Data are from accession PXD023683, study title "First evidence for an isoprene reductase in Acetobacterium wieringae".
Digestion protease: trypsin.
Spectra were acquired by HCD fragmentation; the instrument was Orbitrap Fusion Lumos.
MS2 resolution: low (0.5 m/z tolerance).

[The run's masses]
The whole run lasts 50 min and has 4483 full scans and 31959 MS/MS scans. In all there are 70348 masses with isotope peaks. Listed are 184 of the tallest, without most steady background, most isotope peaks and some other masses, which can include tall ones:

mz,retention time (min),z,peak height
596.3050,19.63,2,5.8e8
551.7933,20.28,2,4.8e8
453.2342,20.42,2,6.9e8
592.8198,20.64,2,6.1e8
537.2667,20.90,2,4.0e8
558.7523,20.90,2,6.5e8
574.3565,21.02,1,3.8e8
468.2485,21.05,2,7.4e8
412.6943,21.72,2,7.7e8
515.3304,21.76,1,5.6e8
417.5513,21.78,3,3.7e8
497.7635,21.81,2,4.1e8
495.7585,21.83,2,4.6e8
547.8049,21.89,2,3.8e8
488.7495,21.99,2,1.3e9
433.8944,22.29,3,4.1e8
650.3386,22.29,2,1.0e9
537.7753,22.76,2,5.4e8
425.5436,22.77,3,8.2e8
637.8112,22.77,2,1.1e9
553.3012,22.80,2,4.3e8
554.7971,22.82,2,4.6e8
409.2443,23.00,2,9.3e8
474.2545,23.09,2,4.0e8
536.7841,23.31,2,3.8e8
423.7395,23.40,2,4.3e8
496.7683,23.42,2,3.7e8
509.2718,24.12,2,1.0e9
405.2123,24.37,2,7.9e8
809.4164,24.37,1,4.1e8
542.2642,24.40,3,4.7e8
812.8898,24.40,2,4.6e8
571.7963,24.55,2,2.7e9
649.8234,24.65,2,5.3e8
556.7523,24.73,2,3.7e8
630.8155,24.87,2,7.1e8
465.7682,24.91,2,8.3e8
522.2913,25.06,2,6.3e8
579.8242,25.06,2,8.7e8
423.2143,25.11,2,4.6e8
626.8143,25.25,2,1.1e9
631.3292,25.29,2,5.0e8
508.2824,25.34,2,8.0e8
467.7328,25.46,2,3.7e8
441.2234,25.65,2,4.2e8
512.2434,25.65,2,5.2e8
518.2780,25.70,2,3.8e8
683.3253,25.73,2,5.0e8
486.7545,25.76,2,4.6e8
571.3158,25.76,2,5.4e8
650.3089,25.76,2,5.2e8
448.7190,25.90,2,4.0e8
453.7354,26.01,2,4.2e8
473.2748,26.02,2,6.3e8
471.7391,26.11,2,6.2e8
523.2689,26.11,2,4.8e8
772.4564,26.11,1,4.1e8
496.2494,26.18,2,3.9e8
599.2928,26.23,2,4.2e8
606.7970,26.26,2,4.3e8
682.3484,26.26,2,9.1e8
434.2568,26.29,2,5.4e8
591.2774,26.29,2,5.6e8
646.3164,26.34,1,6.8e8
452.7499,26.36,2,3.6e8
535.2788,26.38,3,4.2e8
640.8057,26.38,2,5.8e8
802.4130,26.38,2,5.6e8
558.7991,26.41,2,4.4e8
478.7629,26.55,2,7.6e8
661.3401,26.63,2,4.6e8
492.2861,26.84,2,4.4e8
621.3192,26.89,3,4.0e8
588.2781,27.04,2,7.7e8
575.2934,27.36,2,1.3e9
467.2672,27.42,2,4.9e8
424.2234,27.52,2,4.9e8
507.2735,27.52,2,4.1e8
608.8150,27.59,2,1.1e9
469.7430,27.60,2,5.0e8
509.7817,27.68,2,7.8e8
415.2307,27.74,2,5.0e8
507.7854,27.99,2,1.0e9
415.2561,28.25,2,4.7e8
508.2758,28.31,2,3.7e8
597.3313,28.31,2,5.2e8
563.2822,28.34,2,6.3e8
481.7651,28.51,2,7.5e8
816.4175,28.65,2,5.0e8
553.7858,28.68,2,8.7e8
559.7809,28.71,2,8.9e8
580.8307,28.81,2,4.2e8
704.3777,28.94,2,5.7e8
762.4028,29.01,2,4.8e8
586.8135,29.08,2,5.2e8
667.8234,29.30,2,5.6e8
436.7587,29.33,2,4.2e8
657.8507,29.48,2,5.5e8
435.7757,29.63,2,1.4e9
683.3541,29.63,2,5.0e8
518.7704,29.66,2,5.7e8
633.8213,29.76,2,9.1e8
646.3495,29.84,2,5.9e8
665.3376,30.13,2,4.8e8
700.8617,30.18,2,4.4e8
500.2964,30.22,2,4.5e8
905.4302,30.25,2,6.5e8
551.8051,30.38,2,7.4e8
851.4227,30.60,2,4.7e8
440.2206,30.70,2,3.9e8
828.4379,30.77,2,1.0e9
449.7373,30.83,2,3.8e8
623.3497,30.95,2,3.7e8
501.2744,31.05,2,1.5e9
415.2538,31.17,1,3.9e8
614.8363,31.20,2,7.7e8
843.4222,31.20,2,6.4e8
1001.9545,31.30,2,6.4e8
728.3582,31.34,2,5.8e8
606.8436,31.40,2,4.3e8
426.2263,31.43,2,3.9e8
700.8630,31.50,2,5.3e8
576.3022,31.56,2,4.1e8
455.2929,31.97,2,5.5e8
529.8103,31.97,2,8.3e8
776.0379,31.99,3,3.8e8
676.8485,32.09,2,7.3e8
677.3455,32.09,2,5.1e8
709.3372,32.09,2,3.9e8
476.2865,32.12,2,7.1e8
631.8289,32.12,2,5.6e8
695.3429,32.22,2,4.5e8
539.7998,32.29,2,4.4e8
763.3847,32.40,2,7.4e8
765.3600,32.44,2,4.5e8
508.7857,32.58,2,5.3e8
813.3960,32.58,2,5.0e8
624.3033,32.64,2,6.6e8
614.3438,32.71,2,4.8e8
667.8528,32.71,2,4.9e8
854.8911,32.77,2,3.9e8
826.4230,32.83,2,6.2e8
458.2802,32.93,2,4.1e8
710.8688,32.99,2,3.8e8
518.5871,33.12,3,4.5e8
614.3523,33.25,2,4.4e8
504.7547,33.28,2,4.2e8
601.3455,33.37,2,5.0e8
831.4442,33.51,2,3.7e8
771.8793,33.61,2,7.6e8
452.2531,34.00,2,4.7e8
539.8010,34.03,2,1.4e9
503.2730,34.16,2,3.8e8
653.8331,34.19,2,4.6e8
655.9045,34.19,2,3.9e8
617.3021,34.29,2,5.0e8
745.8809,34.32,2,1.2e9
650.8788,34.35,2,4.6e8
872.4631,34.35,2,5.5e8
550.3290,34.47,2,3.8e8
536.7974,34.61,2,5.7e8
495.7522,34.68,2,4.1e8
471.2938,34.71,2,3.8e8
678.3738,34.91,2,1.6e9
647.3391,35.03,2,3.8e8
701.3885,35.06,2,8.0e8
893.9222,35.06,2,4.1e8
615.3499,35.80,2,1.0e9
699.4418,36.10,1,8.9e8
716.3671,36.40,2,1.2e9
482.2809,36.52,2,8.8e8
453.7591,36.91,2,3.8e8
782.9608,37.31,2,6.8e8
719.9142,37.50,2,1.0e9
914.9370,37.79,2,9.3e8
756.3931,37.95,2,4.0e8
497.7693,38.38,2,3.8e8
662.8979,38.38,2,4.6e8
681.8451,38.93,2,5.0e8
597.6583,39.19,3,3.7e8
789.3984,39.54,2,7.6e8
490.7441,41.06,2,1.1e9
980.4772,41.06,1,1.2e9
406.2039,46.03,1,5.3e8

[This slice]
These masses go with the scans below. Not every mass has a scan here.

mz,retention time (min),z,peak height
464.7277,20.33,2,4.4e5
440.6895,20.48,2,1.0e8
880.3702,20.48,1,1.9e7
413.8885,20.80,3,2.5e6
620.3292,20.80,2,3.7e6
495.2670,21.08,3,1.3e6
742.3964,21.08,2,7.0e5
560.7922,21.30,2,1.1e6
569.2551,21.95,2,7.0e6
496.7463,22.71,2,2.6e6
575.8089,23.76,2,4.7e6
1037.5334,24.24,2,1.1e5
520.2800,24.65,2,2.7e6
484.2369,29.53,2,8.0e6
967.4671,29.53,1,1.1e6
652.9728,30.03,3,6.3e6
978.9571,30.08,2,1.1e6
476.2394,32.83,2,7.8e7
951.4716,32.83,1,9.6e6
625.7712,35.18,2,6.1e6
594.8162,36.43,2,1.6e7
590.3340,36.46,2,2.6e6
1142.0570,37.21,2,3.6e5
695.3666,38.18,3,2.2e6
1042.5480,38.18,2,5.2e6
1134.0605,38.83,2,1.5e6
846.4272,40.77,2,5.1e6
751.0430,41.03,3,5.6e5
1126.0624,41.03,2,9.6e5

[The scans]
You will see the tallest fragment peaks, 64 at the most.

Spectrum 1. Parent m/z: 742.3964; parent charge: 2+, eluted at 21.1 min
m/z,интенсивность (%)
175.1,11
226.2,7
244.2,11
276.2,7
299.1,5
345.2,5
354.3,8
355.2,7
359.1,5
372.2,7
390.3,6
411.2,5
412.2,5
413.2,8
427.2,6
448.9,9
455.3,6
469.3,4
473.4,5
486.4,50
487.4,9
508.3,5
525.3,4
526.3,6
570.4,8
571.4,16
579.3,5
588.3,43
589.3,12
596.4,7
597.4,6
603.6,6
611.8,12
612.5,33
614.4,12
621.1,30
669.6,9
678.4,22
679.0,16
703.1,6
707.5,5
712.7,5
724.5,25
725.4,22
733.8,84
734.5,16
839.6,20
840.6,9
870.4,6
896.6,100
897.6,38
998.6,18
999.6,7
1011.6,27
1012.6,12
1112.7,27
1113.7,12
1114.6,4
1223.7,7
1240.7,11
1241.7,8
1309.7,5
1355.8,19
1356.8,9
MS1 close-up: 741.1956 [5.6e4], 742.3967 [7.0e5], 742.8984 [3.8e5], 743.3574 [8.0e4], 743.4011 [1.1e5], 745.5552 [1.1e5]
First choice: KDQTDGPQKPLTR (secure, 99%)
Ion assignments: {"175.1": "y1", "226.2": "b2-H2O", "244.2": "b2", "276.2": "y2", "354.3": "b3-H2O", "372.2": "b3", "448.9": "y8^2+", "455.3": "b4-H2O", "469.3": "y4-NH3", "473.4": "b4", "486.4": "y4", "487.4": "y4 isotope", "570.4": "b5-H2O", "571.4": "b5-NH3", "588.3": "b5", "589.3": "b5 isotope", "596.4": "y5-H2O", "614.4": "y5", "621.1": "y11^2+", "669.6": "y12-H2O^2+", "678.4": "y12^2+", "724.5": "y6-H2O", "733.8": "precursor-H2O^2+", "839.6": "y7", "840.6": "y7 isotope", "870.4": "b8", "896.6": "y8", "897.6": "y8 isotope", "998.6": "b9", "999.6": "b9 isotope", "1011.6": "y9", "1012.6": "y9 isotope", "1112.7": "y10", "1113.7": "y10 isotope", "1223.7": "y11-NH3", "1240.7": "y11", "1241.7": "y11 isotope", "1309.7": "b12", "1355.8": "y12", "1356.8": "y12 isotope"}

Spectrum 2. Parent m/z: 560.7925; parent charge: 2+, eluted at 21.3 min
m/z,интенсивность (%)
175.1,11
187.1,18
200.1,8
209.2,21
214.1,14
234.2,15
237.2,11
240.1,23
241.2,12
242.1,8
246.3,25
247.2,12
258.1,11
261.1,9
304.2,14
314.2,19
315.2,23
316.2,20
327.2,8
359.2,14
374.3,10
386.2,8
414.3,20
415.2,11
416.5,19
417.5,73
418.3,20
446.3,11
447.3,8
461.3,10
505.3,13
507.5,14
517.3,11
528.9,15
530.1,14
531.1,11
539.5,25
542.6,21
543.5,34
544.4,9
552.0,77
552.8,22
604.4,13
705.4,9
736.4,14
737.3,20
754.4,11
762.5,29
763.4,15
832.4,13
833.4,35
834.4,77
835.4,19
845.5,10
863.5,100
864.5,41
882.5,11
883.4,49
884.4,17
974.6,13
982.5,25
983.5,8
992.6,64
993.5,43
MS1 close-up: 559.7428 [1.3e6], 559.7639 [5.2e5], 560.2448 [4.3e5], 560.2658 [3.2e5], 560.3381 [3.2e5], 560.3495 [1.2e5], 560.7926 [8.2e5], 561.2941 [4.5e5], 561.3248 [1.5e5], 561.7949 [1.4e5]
First choice: KETGTVMAQR (secure, 99%)
Ion assignments: {"175.1": "y1", "240.1": "b2-H2O", "258.1": "b2", "359.2": "b3", "374.3": "y3", "505.3": "y4", "517.3": "b5", "552.0": "precursor-H2O^2+", "604.4": "y5", "705.4": "y6", "762.5": "y7", "763.4": "y7 isotope", "845.5": "y8-H2O", "863.5": "y8", "864.5": "y8 isotope", "974.6": "y9-H2O", "992.6": "y9", "993.5": "y9 isotope"}

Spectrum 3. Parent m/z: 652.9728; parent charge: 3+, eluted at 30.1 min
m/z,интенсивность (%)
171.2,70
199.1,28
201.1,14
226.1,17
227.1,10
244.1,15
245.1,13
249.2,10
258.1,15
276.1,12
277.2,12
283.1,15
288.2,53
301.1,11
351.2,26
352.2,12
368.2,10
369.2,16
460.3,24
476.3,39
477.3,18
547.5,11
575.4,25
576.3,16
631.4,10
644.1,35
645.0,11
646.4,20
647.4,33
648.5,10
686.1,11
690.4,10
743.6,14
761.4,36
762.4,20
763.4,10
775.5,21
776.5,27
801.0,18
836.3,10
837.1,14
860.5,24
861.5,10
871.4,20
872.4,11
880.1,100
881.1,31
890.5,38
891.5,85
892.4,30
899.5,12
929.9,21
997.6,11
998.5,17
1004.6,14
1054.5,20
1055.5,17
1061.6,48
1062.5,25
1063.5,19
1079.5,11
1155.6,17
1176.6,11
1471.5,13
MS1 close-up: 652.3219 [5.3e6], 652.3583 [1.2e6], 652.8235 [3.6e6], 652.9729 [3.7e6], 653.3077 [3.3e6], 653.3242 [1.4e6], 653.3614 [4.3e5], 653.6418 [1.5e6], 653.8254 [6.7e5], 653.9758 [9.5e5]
First choice: VVSADDNTTGHVWDGDLR (secure, 99%)
Ion assignments: {"171.2": "a2", "199.1": "b2", "258.1": "a3", "288.2": "y2", "460.3": "y4", "575.4": "y5", "686.1": "y12^2+", "743.6": "y13^2+", "761.4": "y6", "762.4": "y6 isotope", "801.0": "y14^2+", "836.3": "y15^2+", "860.5": "y7", "861.5": "y7 isotope", "880.1": "y16^2+", "929.9": "y17^2+", "997.6": "y8", "1054.5": "y9", "1055.5": "y9 isotope", "1079.5": "b11-H2O", "1155.6": "y10"}

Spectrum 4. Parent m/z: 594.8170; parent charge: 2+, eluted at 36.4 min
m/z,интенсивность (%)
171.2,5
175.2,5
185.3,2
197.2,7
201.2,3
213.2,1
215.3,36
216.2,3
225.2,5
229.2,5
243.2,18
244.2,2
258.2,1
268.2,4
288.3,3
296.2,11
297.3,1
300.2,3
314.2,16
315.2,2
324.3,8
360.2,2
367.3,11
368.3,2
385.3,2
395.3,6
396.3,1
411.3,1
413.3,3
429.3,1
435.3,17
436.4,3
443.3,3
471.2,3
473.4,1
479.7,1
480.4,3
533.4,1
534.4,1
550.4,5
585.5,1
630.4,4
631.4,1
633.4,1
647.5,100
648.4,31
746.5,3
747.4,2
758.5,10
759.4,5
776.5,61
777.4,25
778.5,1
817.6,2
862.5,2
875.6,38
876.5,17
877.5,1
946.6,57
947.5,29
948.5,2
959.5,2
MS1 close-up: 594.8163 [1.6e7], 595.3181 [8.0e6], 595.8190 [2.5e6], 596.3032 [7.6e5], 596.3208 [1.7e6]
First choice: ELAVEPDFLR (secure, 99%)
Ion assignments: {"175.2": "y1", "215.3": "a2", "225.2": "b2-H2O", "243.2": "b2", "288.3": "y2", "296.2": "b3-H2O", "314.2": "b3", "324.3": "y5^2+", "385.3": "a4", "395.3": "b4-H2O", "396.3": "b4-H2O isotope", "413.3": "b4", "435.3": "y3", "436.4": "y3 isotope", "550.4": "y4", "630.4": "y5-NH3", "631.4": "y5-NH3 isotope", "647.5": "y5", "648.4": "y5 isotope", "758.5": "y6-H2O", "776.5": "y6", "777.4": "y6 isotope", "875.6": "y7", "876.5": "y7 isotope", "946.6": "y8", "947.5": "y8 isotope"}

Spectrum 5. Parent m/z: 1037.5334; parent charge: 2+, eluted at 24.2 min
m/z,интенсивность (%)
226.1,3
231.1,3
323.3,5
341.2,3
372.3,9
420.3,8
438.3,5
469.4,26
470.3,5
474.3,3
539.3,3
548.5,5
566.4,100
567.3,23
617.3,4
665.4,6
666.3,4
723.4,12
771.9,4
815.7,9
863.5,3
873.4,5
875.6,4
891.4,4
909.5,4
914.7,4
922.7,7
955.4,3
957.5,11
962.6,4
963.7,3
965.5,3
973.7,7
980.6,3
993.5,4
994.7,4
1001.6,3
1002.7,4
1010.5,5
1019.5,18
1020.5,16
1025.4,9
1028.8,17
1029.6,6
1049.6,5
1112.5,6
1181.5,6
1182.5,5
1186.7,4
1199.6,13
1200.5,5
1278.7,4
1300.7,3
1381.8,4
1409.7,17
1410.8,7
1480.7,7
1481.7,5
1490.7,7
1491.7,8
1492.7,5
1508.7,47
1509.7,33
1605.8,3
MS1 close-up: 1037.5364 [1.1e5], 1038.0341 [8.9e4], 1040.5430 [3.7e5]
First choice: TEVDSNQNHSSPIVPPPKK (secure, 99%)
Ion assignments: {"231.1": "b2", "372.3": "y3", "469.4": "y4", "470.3": "y4 isotope", "548.5": "y5-H2O", "566.4": "y5", "567.3": "y5 isotope", "665.4": "y6", "771.9": "y14^2+", "815.7": "y15^2+", "875.6": "y8", "922.7": "y17^2+", "962.6": "y9", "1025.4": "b9", "1028.8": "precursor-H2O^2+", "1049.6": "y10", "1112.5": "b10", "1181.5": "b11-H2O", "1186.7": "y11", "1199.6": "b11", "1200.5": "b11 isotope", "1278.7": "b12-H2O", "1381.8": "a13", "1409.7": "b13", "1480.7": "a14", "1490.7": "b14-H2O", "1491.7": "b14-NH3", "1492.7": "b14-NH3 isotope", "1508.7": "b14", "1509.7": "b14 isotope", "1605.8": "b15"}

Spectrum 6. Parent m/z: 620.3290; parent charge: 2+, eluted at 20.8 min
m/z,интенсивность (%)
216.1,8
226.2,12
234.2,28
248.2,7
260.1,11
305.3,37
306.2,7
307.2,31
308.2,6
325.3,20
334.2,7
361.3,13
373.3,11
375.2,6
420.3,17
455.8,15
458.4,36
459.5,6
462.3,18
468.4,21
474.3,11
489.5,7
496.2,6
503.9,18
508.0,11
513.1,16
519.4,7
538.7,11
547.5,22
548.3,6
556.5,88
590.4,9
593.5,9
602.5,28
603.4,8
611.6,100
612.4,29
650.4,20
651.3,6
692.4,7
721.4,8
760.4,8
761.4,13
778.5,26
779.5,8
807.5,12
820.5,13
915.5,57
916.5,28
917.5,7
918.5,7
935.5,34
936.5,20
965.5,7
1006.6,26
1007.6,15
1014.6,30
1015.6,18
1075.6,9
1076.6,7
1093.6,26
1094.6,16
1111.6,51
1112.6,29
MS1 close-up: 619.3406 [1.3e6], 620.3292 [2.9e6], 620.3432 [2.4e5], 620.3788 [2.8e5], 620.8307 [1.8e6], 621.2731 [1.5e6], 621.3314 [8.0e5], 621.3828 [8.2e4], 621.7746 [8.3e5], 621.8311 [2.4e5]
First choice: KPVHQMVDASK (secure, 99%)
Ion assignments: {"226.2": "b2", "234.2": "y2", "260.1": "y5^2+", "305.3": "y3", "307.2": "b3-H2O", "325.3": "b3", "361.3": "b6^2+", "420.3": "y4", "458.4": "y8^2+", "462.3": "b4", "468.4": "b8^2+", "503.9": "b9^2+", "508.0": "y9^2+", "519.4": "y5", "547.5": "b10^2+ or y10-H2O^2+", "556.5": "y10^2+", "590.4": "b5", "611.6": "precursor-H2O^2+", "650.4": "y6", "651.3": "y6 isotope", "721.4": "b6", "760.4": "y7-H2O", "761.4": "y7-NH3", "778.5": "y7", "779.5": "y7 isotope", "820.5": "b7", "915.5": "y8", "916.5": "y8 isotope", "935.5": "b8", "936.5": "b8 isotope", "1006.6": "b9", "1007.6": "b9 isotope", "1014.6": "y9", "1015.6": "y9 isotope", "1075.6": "b10-H2O", "1093.6": "b10", "1111.6": "y10", "1112.6": "y10 isotope"}

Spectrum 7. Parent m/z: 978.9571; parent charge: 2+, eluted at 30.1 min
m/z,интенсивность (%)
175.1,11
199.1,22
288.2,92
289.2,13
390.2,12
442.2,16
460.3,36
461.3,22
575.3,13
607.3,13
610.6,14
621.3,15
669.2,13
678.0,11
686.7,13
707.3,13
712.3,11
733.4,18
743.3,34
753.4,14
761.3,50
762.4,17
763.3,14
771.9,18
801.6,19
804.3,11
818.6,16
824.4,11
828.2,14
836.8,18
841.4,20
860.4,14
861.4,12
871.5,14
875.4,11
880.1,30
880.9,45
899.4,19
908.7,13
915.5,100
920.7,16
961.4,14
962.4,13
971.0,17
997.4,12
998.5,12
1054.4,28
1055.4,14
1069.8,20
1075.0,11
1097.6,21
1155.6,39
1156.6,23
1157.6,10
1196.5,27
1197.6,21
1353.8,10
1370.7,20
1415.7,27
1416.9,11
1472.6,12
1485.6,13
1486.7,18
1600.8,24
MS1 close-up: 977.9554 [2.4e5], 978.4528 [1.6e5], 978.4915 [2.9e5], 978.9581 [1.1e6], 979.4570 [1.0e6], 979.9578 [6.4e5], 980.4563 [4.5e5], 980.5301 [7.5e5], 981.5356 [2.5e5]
The same neutral mass as scan 3, at another charge and at about the same time. Shared peaks include that scan's y4, y5, y6, y7, y8, y9, y10 and y16^2+.
First choice: VVSADDNTTGHVWDGDLR (secure, 99%)
Ion assignments: {"175.1": "y1", "199.1": "b2", "288.2": "y2", "442.2": "y4-H2O", "460.3": "y4", "575.3": "y5", "743.3": "y13^2+ or y6-H2O", "761.3": "y6", "762.4": "y6 isotope", "860.4": "y7", "875.4": "a9", "880.1": "y16^2+", "997.4": "y8", "1054.4": "y9", "1055.4": "y9 isotope", "1097.6": "b11", "1155.6": "y10", "1156.6": "y10 isotope", "1196.5": "b12", "1197.6": "b12 isotope", "1370.7": "y12", "1485.6": "y13", "1600.8": "y14"}

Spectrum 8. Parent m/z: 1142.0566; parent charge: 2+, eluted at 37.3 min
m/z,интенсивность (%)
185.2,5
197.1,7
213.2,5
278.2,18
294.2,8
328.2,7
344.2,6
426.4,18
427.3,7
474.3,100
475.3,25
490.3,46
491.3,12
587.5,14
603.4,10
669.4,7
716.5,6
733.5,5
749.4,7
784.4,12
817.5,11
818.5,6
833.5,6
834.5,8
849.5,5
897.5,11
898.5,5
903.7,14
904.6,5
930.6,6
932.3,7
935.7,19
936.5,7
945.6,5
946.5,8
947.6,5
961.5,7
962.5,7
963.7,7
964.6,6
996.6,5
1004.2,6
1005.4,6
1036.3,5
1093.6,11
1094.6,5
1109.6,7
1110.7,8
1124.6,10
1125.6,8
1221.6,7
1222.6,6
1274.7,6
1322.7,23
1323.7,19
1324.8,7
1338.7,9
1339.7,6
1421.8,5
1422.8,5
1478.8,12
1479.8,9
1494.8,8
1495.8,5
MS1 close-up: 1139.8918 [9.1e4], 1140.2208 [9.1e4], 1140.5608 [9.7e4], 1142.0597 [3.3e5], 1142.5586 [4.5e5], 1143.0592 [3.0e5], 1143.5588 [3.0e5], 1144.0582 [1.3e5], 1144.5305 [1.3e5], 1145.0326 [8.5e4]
First choice: VISGGPM(ox)M(ox)GVTQFETEIPVMK (secure, 99%)
Ion assignments: {"185.2": "a2", "213.2": "b2", "278.2": "y2", "474.3": "y4", "475.3": "y4 isotope", "587.5": "y5", "716.5": "y6", "817.5": "y7", "818.5": "y7 isotope", "834.5": "a9", "935.7": "y16^2+", "946.5": "y8", "947.6": "y8 isotope", "961.5": "b10", "1036.3": "y19^2+", "1093.6": "y9", "1094.6": "y9 isotope", "1221.6": "y10", "1222.6": "y10 isotope", "1322.7": "y11", "1323.7": "y11 isotope", "1421.8": "y12", "1422.8": "y12 isotope", "1478.8": "y13", "1479.8": "y13 isotope"}

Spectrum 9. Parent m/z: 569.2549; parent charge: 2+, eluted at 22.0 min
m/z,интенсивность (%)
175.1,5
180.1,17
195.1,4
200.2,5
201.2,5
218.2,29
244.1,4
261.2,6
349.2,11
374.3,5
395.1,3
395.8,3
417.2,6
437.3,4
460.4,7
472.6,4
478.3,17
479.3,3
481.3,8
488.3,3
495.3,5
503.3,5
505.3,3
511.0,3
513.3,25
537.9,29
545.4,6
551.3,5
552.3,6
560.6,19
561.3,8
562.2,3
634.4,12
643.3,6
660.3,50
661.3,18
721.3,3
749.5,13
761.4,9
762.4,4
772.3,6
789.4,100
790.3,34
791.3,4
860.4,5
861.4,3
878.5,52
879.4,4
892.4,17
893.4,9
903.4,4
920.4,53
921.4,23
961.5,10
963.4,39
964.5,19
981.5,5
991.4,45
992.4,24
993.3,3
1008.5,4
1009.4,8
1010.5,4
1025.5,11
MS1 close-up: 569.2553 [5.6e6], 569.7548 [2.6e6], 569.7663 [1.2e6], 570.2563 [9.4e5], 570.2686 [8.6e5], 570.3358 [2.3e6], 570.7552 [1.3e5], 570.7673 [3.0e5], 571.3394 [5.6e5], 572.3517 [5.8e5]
First choice: RMEAGDEMAK (secure, 99%)
Ion assignments: {"200.2": "y2-H2O", "218.2": "y2", "349.2": "y3", "417.2": "b3", "478.3": "y4", "479.3": "y4 isotope", "488.3": "b4", "545.4": "b5", "643.3": "b6-NH3", "660.3": "b6", "661.3": "b6 isotope", "721.3": "y7", "761.4": "a7", "772.3": "b7-NH3", "789.4": "b7", "790.3": "b7 isotope", "892.4": "a8", "903.4": "b8-NH3", "920.4": "b8", "921.4": "b8 isotope", "963.4": "a9 or y9-H2O", "981.5": "y9", "991.4": "b9", "992.4": "b9 isotope"}

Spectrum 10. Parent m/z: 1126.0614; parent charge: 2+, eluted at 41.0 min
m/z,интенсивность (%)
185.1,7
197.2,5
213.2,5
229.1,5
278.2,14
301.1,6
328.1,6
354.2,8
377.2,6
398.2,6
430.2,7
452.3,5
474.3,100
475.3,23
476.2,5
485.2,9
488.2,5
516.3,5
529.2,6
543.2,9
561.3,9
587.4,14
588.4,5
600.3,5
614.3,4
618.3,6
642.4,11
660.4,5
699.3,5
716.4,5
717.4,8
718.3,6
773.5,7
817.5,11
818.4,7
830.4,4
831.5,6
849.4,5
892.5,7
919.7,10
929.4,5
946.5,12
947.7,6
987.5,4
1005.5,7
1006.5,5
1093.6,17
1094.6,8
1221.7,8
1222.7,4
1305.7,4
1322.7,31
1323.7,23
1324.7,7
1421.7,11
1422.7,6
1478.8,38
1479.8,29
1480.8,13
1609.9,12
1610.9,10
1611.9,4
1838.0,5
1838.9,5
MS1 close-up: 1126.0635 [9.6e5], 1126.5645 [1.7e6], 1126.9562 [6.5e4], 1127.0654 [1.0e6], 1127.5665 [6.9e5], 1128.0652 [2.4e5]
Against scan 8, this peptide measures about 31.99 Da lighter. The peaks in common include that scan's y6, y7, y8, y9, y10, y11, y12 and y13. Shifted by that mass, divided by the ion's charge: scan 8's y16^2+ to 919.7.
First choice: VISGGPMMGVTQFETEIPVMK (secure, 99%)
Ion assignments: {"185.1": "a2", "213.2": "b2", "278.2": "y2", "377.2": "y3", "474.3": "y4", "475.3": "y4 isotope", "587.4": "y5", "588.4": "y5 isotope", "614.3": "a7", "642.4": "b7", "699.3": "y6-NH3", "716.4": "y6", "773.5": "b8", "817.5": "y7", "818.4": "y7 isotope", "830.4": "b9", "919.7": "y16^2+", "946.5": "y8", "947.7": "y8 isotope", "1093.6": "y9", "1094.6": "y9 isotope", "1221.7": "y10", "1222.7": "y10 isotope", "1322.7": "y11", "1323.7": "y11 isotope", "1421.7": "y12", "1422.7": "y12 isotope", "1478.8": "y13", "1479.8": "y13 isotope", "1609.9": "y14", "1610.9": "y14 isotope", "1838.0": "y16", "1838.9": "y16 isotope"}

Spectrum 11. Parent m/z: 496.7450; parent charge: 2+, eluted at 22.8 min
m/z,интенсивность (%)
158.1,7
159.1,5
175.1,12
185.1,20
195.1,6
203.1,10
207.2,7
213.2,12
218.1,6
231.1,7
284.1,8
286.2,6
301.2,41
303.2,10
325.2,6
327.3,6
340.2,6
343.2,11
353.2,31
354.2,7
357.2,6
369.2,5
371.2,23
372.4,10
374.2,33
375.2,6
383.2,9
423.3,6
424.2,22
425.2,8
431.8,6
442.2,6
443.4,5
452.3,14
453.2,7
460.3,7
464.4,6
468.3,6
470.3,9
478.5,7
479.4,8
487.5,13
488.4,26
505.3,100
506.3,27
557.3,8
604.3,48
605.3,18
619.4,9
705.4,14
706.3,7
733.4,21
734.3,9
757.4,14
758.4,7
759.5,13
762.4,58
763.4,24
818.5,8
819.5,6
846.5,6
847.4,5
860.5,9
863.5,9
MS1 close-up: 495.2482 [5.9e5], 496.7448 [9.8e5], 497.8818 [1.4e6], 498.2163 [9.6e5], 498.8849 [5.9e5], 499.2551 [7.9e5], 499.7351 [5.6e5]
Compared with scan 2, this peptide measures about 128.10 Da lighter. The peaks in common include that scan's y1, y3, y4, y5, y6, y7 and y8. Shifted by that mass: scan 2's b3 to 231.1 (b2 here).
First choice: ETGTVMAQR (secure, 99%)
Ion assignments: {"158.1": "y1-NH3", "175.1": "y1", "203.1": "a2", "213.2": "b2-H2O", "231.1": "b2", "286.2": "y2-NH3", "303.2": "y2", "353.2": "y6^2+", "357.2": "y3-NH3", "371.2": "b4-H2O", "374.2": "y3", "375.2": "y3 isotope", "470.3": "b5-H2O", "505.3": "y4", "506.3": "y4 isotope", "604.3": "y5", "605.3": "y5 isotope", "619.4": "b6", "705.4": "y6", "706.3": "y6 isotope", "762.4": "y7", "763.4": "y7 isotope", "818.5": "b8", "819.5": "b8 isotope", "846.5": "y8-NH3", "863.5": "y8"}

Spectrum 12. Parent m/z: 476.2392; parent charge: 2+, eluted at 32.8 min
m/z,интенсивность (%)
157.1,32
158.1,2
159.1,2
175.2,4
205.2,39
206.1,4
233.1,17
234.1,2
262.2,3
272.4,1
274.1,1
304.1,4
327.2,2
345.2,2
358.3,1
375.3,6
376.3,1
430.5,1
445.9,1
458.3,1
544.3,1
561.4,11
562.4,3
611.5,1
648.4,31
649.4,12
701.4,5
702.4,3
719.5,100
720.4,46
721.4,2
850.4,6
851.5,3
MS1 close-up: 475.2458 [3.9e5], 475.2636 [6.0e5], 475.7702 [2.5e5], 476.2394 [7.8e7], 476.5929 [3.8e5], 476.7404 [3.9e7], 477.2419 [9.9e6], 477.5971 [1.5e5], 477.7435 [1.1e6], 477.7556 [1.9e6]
First choice: TMASWLSR (secure, 99%)
Ion assignments: {"157.1": "y1-H2O", "175.2": "y1", "205.2": "a2", "233.1": "b2", "262.2": "y2", "304.1": "b3", "375.3": "y3", "376.3": "y3 isotope", "561.4": "y4", "562.4": "y4 isotope", "648.4": "y5", "649.4": "y5 isotope", "701.4": "y6-H2O", "719.5": "y6", "720.4": "y6 isotope", "850.4": "y7", "851.5": "y7 isotope"}

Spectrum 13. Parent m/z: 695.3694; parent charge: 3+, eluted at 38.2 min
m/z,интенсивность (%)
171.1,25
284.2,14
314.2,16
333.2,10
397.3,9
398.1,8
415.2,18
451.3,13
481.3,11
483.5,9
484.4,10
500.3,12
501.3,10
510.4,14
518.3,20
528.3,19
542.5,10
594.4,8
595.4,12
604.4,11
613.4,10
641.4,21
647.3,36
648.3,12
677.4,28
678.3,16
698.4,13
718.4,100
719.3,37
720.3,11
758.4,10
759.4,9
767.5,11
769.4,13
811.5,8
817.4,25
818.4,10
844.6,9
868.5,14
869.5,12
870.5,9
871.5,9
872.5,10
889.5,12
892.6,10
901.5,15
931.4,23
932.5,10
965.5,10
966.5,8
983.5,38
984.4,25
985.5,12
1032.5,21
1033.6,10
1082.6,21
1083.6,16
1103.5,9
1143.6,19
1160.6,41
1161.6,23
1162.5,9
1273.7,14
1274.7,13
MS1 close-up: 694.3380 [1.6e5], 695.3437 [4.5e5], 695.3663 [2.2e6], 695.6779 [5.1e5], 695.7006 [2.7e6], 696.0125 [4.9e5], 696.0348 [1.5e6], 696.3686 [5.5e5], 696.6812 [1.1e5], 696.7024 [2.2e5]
First choice: GILPTDTLLGATNVAENAGEK (secure, 99%)
Ion assignments: {"171.1": "b2", "284.2": "b3", "333.2": "y3", "500.3": "y5-H2O", "518.3": "y5", "647.3": "y6", "648.3": "y6 isotope", "698.4": "b7", "718.4": "y7", "719.3": "y7 isotope", "811.5": "b8", "817.4": "y8", "818.4": "y8 isotope", "931.4": "y9", "932.5": "y9 isotope", "1032.5": "y10", "1033.6": "y10 isotope", "1103.5": "y11", "1160.6": "y12", "1161.6": "y12 isotope", "1273.7": "y13", "1274.7": "y13 isotope"}

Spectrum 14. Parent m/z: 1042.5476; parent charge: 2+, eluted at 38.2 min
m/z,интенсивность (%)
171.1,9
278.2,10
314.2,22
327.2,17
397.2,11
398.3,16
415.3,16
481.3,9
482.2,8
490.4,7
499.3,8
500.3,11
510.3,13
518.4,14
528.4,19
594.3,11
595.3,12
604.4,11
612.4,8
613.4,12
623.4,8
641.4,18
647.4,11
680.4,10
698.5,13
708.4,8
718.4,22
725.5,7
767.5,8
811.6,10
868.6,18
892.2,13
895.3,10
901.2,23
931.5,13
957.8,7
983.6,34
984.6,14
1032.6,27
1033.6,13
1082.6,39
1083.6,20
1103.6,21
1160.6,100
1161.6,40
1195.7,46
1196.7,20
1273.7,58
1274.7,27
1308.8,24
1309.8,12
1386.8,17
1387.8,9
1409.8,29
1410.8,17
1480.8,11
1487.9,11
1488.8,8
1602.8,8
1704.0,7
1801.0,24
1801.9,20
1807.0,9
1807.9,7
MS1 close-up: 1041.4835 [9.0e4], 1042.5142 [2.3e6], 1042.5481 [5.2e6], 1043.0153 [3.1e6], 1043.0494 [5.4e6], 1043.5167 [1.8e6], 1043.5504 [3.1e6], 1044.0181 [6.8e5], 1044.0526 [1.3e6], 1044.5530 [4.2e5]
Same neutral mass as scan 13, in a different charge state and at about the same time. Shared peaks include scan 13's y5, y6, y7, y9, y10, y11, y12 and y13.
First choice: GILPTDTLLGATNVAENAGEK (secure, 99%)
Ion assignments: {"171.1": "b2", "500.3": "y5-H2O", "518.4": "y5", "647.4": "y6", "680.4": "b7-H2O", "698.5": "b7", "718.4": "y7", "811.6": "b8", "892.2": "y18-H2O^2+", "901.2": "y18^2+", "931.5": "y9", "957.8": "y19^2+", "1032.6": "y10", "1103.6": "y11", "1160.6": "y12", "1161.6": "y12 isotope", "1273.7": "y13", "1274.7": "y13 isotope", "1386.8": "y14", "1387.8": "y14 isotope", "1487.9": "y15", "1488.8": "y15 isotope", "1602.8": "y16", "1704.0": "y17", "1801.0": "y18", "1801.9": "y18 isotope"}

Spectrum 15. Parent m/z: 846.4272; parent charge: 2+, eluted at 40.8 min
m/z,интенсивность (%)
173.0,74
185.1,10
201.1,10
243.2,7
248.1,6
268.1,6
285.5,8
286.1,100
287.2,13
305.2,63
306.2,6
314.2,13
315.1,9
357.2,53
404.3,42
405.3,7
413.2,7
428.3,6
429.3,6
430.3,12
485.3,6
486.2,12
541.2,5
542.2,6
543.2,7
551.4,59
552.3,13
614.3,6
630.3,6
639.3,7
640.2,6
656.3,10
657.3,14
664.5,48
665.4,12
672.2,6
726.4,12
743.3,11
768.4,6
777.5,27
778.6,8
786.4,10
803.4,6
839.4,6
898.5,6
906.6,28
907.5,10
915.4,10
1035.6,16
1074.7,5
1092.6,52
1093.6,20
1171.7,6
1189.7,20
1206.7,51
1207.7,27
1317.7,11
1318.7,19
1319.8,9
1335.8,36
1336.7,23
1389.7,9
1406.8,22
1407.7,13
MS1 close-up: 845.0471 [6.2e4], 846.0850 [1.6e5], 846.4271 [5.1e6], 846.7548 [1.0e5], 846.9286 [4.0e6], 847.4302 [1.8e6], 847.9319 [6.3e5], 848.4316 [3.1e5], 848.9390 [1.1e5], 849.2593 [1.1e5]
First choice: (carb)-ELAENGEEILFVGTK (probable, 90%)
Ion assignments: {"173.0": "b1", "248.1": "y2", "268.1": "b2-H2O", "286.1": "b2", "305.2": "y3", "357.2": "b3", "404.3": "y4", "405.3": "y4 isotope", "486.2": "b4", "551.4": "y5", "552.3": "y5 isotope", "639.3": "b6-H2O", "657.3": "b6", "664.5": "y6", "665.4": "y6 isotope", "768.4": "b7-H2O", "777.5": "y7", "778.6": "y7 isotope", "786.4": "b7", "898.5": "b8-NH3", "906.6": "y8", "907.5": "y8 isotope", "915.4": "b8", "1035.6": "y9", "1074.7": "y10-H2O", "1092.6": "y10", "1093.6": "y10 isotope", "1189.7": "y11-NH3", "1206.7": "y11", "1207.7": "y11 isotope", "1317.7": "y12-H2O", "1318.7": "y12-NH3", "1319.8": "y12-NH3 isotope", "1335.8": "y12", "1336.7": "y12 isotope", "1389.7": "y13-NH3", "1406.8": "y13", "1407.7": "y13 isotope"}

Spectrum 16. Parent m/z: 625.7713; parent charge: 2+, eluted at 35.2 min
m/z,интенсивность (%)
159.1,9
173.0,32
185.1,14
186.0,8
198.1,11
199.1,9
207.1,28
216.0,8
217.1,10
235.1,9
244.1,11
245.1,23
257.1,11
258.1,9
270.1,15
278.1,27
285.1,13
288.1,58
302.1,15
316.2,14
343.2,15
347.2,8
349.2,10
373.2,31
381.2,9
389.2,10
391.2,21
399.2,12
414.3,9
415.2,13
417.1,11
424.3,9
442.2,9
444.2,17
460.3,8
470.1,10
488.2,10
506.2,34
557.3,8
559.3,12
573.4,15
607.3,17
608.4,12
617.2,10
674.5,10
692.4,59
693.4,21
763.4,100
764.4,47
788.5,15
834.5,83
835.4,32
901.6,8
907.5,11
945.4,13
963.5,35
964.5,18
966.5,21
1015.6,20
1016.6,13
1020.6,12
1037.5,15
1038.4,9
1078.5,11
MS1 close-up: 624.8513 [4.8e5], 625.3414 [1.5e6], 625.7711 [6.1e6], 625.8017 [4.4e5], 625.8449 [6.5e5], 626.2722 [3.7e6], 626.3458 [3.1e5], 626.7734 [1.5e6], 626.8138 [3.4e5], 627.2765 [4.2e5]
First choice: DGDEAAWDIMK (secure, 99%)
Ion assignments: {"159.1": "imm. W", "173.0": "b2", "270.1": "b3-H2O", "278.1": "y2", "288.1": "b3", "373.2": "y3-H2O", "389.2": "a4", "391.2": "y3", "417.1": "b4", "460.3": "a5", "470.1": "b5-H2O", "488.2": "b5 or y4-H2O", "506.2": "y4", "559.3": "b6", "692.4": "y5", "693.4": "y5 isotope", "763.4": "y6", "764.4": "y6 isotope", "834.5": "y7", "835.4": "y7 isotope", "945.4": "y8-H2O or a9", "963.5": "y8", "964.5": "y8 isotope", "1078.5": "y9"}

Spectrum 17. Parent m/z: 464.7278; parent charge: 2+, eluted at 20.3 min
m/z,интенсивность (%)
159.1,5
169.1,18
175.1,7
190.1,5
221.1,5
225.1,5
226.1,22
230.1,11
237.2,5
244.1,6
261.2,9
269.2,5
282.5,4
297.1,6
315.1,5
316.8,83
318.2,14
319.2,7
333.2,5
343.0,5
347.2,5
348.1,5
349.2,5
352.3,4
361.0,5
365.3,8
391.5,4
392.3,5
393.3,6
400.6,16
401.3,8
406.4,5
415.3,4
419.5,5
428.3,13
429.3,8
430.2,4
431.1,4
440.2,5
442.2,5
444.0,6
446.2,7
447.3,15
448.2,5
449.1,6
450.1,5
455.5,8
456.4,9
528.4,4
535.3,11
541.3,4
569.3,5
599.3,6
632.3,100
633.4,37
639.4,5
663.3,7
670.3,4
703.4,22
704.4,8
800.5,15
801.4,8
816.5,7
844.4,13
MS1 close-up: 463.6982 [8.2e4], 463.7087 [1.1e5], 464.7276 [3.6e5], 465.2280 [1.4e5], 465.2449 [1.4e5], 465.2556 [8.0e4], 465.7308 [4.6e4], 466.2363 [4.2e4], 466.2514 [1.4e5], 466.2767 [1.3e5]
First choice: GAPAPGSTDR (secure, 99%)
Ion assignments: {"175.1": "y1", "226.1": "b3", "269.2": "a4", "297.1": "b4", "316.8": "y6^2+", "352.3": "y7^2+", "535.3": "y5", "632.3": "y6", "633.4": "y6 isotope", "639.4": "b8", "703.4": "y7", "704.4": "y7 isotope", "800.5": "y8", "801.4": "y8 isotope"}

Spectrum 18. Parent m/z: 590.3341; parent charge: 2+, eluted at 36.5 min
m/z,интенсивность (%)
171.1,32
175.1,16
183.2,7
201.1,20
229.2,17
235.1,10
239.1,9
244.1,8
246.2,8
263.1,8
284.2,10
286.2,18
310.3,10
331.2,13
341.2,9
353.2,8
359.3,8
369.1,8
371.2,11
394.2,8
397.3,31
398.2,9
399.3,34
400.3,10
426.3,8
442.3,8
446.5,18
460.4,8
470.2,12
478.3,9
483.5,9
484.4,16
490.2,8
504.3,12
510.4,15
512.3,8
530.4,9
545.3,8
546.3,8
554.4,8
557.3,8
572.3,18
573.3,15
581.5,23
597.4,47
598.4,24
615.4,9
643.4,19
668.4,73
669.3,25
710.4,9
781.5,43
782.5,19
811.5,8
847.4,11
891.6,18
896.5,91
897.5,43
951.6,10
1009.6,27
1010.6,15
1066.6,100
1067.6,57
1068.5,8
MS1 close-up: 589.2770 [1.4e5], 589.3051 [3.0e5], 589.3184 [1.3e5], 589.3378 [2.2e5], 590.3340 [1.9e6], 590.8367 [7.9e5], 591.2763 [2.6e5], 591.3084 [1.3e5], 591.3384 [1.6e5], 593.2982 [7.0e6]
First choice: IGLDIASISYK (secure, 99%)
Ion assignments: {"171.1": "b2", "284.2": "b3", "310.3": "y2", "397.3": "y3", "398.2": "y3 isotope", "399.3": "b4", "400.3": "b4 isotope", "484.4": "a5", "510.4": "y4", "512.3": "b5", "581.5": "precursor-H2O^2+", "597.4": "y5", "598.4": "y5 isotope", "668.4": "y6", "669.3": "y6 isotope", "781.5": "y7", "782.5": "y7 isotope", "896.5": "y8", "897.5": "y8 isotope", "1009.6": "y9", "1010.6": "y9 isotope", "1066.6": "y10", "1067.6": "y10 isotope"}

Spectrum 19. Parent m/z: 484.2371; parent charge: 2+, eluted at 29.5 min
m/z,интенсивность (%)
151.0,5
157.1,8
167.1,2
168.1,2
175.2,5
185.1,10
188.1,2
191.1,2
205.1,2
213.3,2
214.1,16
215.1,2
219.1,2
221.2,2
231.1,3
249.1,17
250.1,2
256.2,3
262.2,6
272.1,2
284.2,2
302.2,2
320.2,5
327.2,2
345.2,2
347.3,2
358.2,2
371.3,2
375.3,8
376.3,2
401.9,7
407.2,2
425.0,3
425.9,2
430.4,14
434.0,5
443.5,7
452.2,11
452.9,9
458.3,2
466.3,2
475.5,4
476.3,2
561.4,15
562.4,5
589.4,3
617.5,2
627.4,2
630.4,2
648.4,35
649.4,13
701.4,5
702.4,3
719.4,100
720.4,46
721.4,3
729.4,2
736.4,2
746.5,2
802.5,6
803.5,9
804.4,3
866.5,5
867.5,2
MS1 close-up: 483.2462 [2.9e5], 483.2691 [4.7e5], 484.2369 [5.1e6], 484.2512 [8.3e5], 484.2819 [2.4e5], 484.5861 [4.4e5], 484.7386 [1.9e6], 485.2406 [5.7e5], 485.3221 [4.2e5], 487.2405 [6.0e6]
Compared with scan 12, the neutral mass is about 16.00 Da heavier. Recurring here: that scan's y1, y2, y3, y4, y5 and y6. Shifted by that mass: scan 12's b2 to 249.1, b3 to 320.2, y7 to 866.5.
First choice: TM(ox)ASWLSR (secure, 99%)
Ion assignments: {"157.1": "y1-H2O", "175.2": "y1", "221.2": "a2", "231.1": "b2-H2O", "249.1": "b2", "262.2": "y2", "302.2": "b3-H2O", "320.2": "b3", "358.2": "y3-NH3", "375.3": "y3", "376.3": "y3 isotope", "407.2": "b4", "561.4": "y4", "562.4": "y4 isotope", "648.4": "y5", "649.4": "y5 isotope", "701.4": "y6-H2O", "719.4": "y6", "720.4": "y6 isotope", "866.5": "y7", "867.5": "y7 isotope"}

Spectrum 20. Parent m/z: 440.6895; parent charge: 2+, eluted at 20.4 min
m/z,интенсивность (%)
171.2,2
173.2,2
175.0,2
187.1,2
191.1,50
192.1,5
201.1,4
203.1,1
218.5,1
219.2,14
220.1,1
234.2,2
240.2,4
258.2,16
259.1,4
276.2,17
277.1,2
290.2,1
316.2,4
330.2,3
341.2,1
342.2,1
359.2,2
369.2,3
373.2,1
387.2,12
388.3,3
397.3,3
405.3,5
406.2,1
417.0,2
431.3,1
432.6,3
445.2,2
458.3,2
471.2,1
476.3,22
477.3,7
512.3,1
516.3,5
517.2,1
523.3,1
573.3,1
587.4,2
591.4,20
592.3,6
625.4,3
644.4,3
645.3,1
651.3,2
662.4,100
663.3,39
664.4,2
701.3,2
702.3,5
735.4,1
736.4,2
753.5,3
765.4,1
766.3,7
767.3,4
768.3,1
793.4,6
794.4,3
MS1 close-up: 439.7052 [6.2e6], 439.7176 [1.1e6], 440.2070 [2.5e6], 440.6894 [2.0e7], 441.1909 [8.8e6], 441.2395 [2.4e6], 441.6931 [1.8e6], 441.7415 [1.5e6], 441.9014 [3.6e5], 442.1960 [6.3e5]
First choice: SMADAEEK (secure, 99%)
Ion assignments: {"191.1": "a2", "201.1": "b2-H2O", "219.2": "b2", "258.2": "y2-H2O", "276.2": "y2", "387.2": "b4-H2O or y3-H2O", "397.3": "y7^2+", "476.3": "y4 or b5", "591.4": "y5", "592.3": "y5 isotope", "644.4": "y6-H2O", "662.4": "y6", "663.3": "y6 isotope", "793.4": "y7", "794.4": "y7 isotope"}

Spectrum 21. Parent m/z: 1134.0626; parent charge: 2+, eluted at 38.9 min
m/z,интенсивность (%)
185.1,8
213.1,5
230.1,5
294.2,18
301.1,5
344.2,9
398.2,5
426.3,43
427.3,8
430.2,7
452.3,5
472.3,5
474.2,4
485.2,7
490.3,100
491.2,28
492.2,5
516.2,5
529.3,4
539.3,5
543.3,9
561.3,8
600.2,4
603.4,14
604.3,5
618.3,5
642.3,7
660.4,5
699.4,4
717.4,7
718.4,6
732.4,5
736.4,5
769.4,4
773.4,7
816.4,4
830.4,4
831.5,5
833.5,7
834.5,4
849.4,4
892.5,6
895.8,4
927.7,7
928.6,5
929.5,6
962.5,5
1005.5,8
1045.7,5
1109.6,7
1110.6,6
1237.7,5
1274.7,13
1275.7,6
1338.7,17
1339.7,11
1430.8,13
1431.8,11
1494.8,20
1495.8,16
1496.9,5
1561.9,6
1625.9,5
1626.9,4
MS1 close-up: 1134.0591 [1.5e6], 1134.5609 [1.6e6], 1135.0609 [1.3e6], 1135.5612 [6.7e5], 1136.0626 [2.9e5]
Compared with scan 10, the neutral mass is about 16.00 Da heavier. The peaks in common include that scan's b2, b7, b8 and b9. Shifted by that mass: that scan's y2 to 294.2, y4 to 490.3, y5 to 603.4, y6 to 732.4, y7 to 833.5.
First choice: VISGGPMMGVTQFETEIPVM(ox)K (secure, 99%)
Ion assignments: {"185.1": "a2", "213.1": "b2", "294.2": "y2", "472.3": "y4-H2O", "490.3": "y4", "491.2": "y4 isotope", "603.4": "y5", "604.3": "y5 isotope", "642.3": "b7", "732.4": "y6", "773.4": "b8", "816.4": "y7-NH3", "830.4": "b9", "833.5": "y7", "834.5": "y7 isotope", "927.7": "y16^2+", "929.5": "b10", "962.5": "y8", "1109.6": "y9", "1237.7": "y10", "1338.7": "y11", "1339.7": "y11 isotope", "1494.8": "y13", "1495.8": "y13 isotope", "1625.9": "y14", "1626.9": "y14 isotope"}

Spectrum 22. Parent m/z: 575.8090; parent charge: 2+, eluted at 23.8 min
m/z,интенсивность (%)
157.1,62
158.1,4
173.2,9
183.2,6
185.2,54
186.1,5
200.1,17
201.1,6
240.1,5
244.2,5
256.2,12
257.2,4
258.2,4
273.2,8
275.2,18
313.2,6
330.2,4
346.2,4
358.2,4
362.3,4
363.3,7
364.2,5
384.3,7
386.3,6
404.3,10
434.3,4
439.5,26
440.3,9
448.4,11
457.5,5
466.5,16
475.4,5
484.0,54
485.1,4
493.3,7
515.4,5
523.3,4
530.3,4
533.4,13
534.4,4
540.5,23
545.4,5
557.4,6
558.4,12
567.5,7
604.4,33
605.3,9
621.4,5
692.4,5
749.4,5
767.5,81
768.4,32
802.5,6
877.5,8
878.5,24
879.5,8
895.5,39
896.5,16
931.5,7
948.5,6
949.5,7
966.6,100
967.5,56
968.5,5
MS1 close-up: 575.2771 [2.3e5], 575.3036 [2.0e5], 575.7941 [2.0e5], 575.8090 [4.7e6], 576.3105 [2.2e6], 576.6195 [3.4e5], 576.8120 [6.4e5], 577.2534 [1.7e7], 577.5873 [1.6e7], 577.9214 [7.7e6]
First choice: ALAQYAEEKK (secure, 99%)
Ion assignments: {"157.1": "a2", "185.2": "b2", "256.2": "b3", "258.2": "y2-NH3", "275.2": "y2", "384.3": "b4", "386.3": "y3-H2O", "404.3": "y3", "448.4": "y7^2+", "484.0": "y8^2+", "515.4": "y4-H2O", "530.3": "b5-NH3", "533.4": "y4", "534.4": "y4 isotope", "540.5": "y9^2+", "604.4": "y5", "605.3": "y5 isotope", "749.4": "y6-H2O", "767.5": "y6", "768.4": "y6 isotope", "877.5": "y7-H2O", "878.5": "y7-NH3", "879.5": "y7-NH3 isotope", "895.5": "y7", "896.5": "y7 isotope", "948.5": "y8-H2O", "949.5": "y8-NH3", "966.6": "y8", "967.5": "y8 isotope"}

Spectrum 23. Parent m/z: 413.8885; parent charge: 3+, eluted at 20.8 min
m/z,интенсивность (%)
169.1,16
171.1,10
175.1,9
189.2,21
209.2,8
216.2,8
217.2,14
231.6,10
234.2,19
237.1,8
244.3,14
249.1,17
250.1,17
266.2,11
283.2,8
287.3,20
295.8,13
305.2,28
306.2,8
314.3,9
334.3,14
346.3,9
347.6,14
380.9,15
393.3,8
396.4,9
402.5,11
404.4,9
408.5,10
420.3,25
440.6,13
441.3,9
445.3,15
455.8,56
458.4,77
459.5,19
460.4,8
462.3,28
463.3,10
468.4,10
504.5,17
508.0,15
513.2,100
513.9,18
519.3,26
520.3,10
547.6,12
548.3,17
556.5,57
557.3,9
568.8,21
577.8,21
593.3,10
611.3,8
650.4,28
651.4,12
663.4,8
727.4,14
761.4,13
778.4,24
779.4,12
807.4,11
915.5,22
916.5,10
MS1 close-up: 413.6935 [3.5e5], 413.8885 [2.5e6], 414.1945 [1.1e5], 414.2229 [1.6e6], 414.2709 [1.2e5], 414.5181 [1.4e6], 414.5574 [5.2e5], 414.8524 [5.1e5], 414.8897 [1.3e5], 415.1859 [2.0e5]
Same neutral mass as scan 6, at another charge and at about the same time. The peaks in common include scan 6's y4, y5, y6, y7, y8, y8^2+, y9^2+ and y10^2+.
First choice: KPVHQMVDASK (secure, 99%)
Ion assignments: {"209.2": "b2-NH3", "216.2": "y2-H2O", "217.2": "y2-NH3", "234.2": "y2", "295.8": "b5^2+", "305.2": "y3", "420.3": "y4", "445.3": "b4-NH3", "458.4": "y8^2+", "462.3": "b4", "463.3": "b4 isotope", "468.4": "b8^2+", "508.0": "y9^2+", "519.3": "y5", "520.3": "y5 isotope", "556.5": "y10^2+", "650.4": "y6", "651.4": "y6 isotope", "778.4": "y7", "779.4": "y7 isotope", "915.5": "y8", "916.5": "y8 isotope"}

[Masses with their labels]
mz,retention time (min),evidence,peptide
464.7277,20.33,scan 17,GAPAPGSTDR
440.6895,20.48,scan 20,SMADAEEK
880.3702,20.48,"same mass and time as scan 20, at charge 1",SMADAEEK
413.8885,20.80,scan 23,KPVHQMVDASK
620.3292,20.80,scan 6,KPVHQMVDASK
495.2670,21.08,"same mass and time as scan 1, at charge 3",KDQTDGPQKPLTR
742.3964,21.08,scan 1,KDQTDGPQKPLTR
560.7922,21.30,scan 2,KETGTVMAQR
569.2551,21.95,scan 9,RMEAGDEMAK
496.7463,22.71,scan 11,ETGTVMAQR
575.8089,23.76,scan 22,ALAQYAEEKK
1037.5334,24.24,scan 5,TEVDSNQNHSSPIVPPPKK
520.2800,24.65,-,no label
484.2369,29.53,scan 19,TM(ox)ASWLSR
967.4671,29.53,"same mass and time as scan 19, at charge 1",TM(ox)ASWLSR
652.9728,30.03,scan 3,VVSADDNTTGHVWDGDLR
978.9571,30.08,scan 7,VVSADDNTTGHVWDGDLR
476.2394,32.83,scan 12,TMASWLSR
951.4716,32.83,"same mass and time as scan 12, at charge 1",TMASWLSR
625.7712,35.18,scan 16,DGDEAAWDIMK
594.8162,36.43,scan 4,ELAVEPDFLR
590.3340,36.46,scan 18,IGLDIASISYK
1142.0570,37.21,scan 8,VISGGPM(ox)M(ox)GVTQFETEIPVMK
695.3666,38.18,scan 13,GILPTDTLLGATNVAENAGEK
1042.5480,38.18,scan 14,GILPTDTLLGATNVAENAGEK
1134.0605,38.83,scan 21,VISGGPMMGVTQFETEIPVM(ox)K
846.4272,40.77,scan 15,(carb)-ELAENGEEILFVGTK
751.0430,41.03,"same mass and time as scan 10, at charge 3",VISGGPMMGVTQFETEIPVMK
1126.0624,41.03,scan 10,VISGGPMMGVTQFETEIPVMK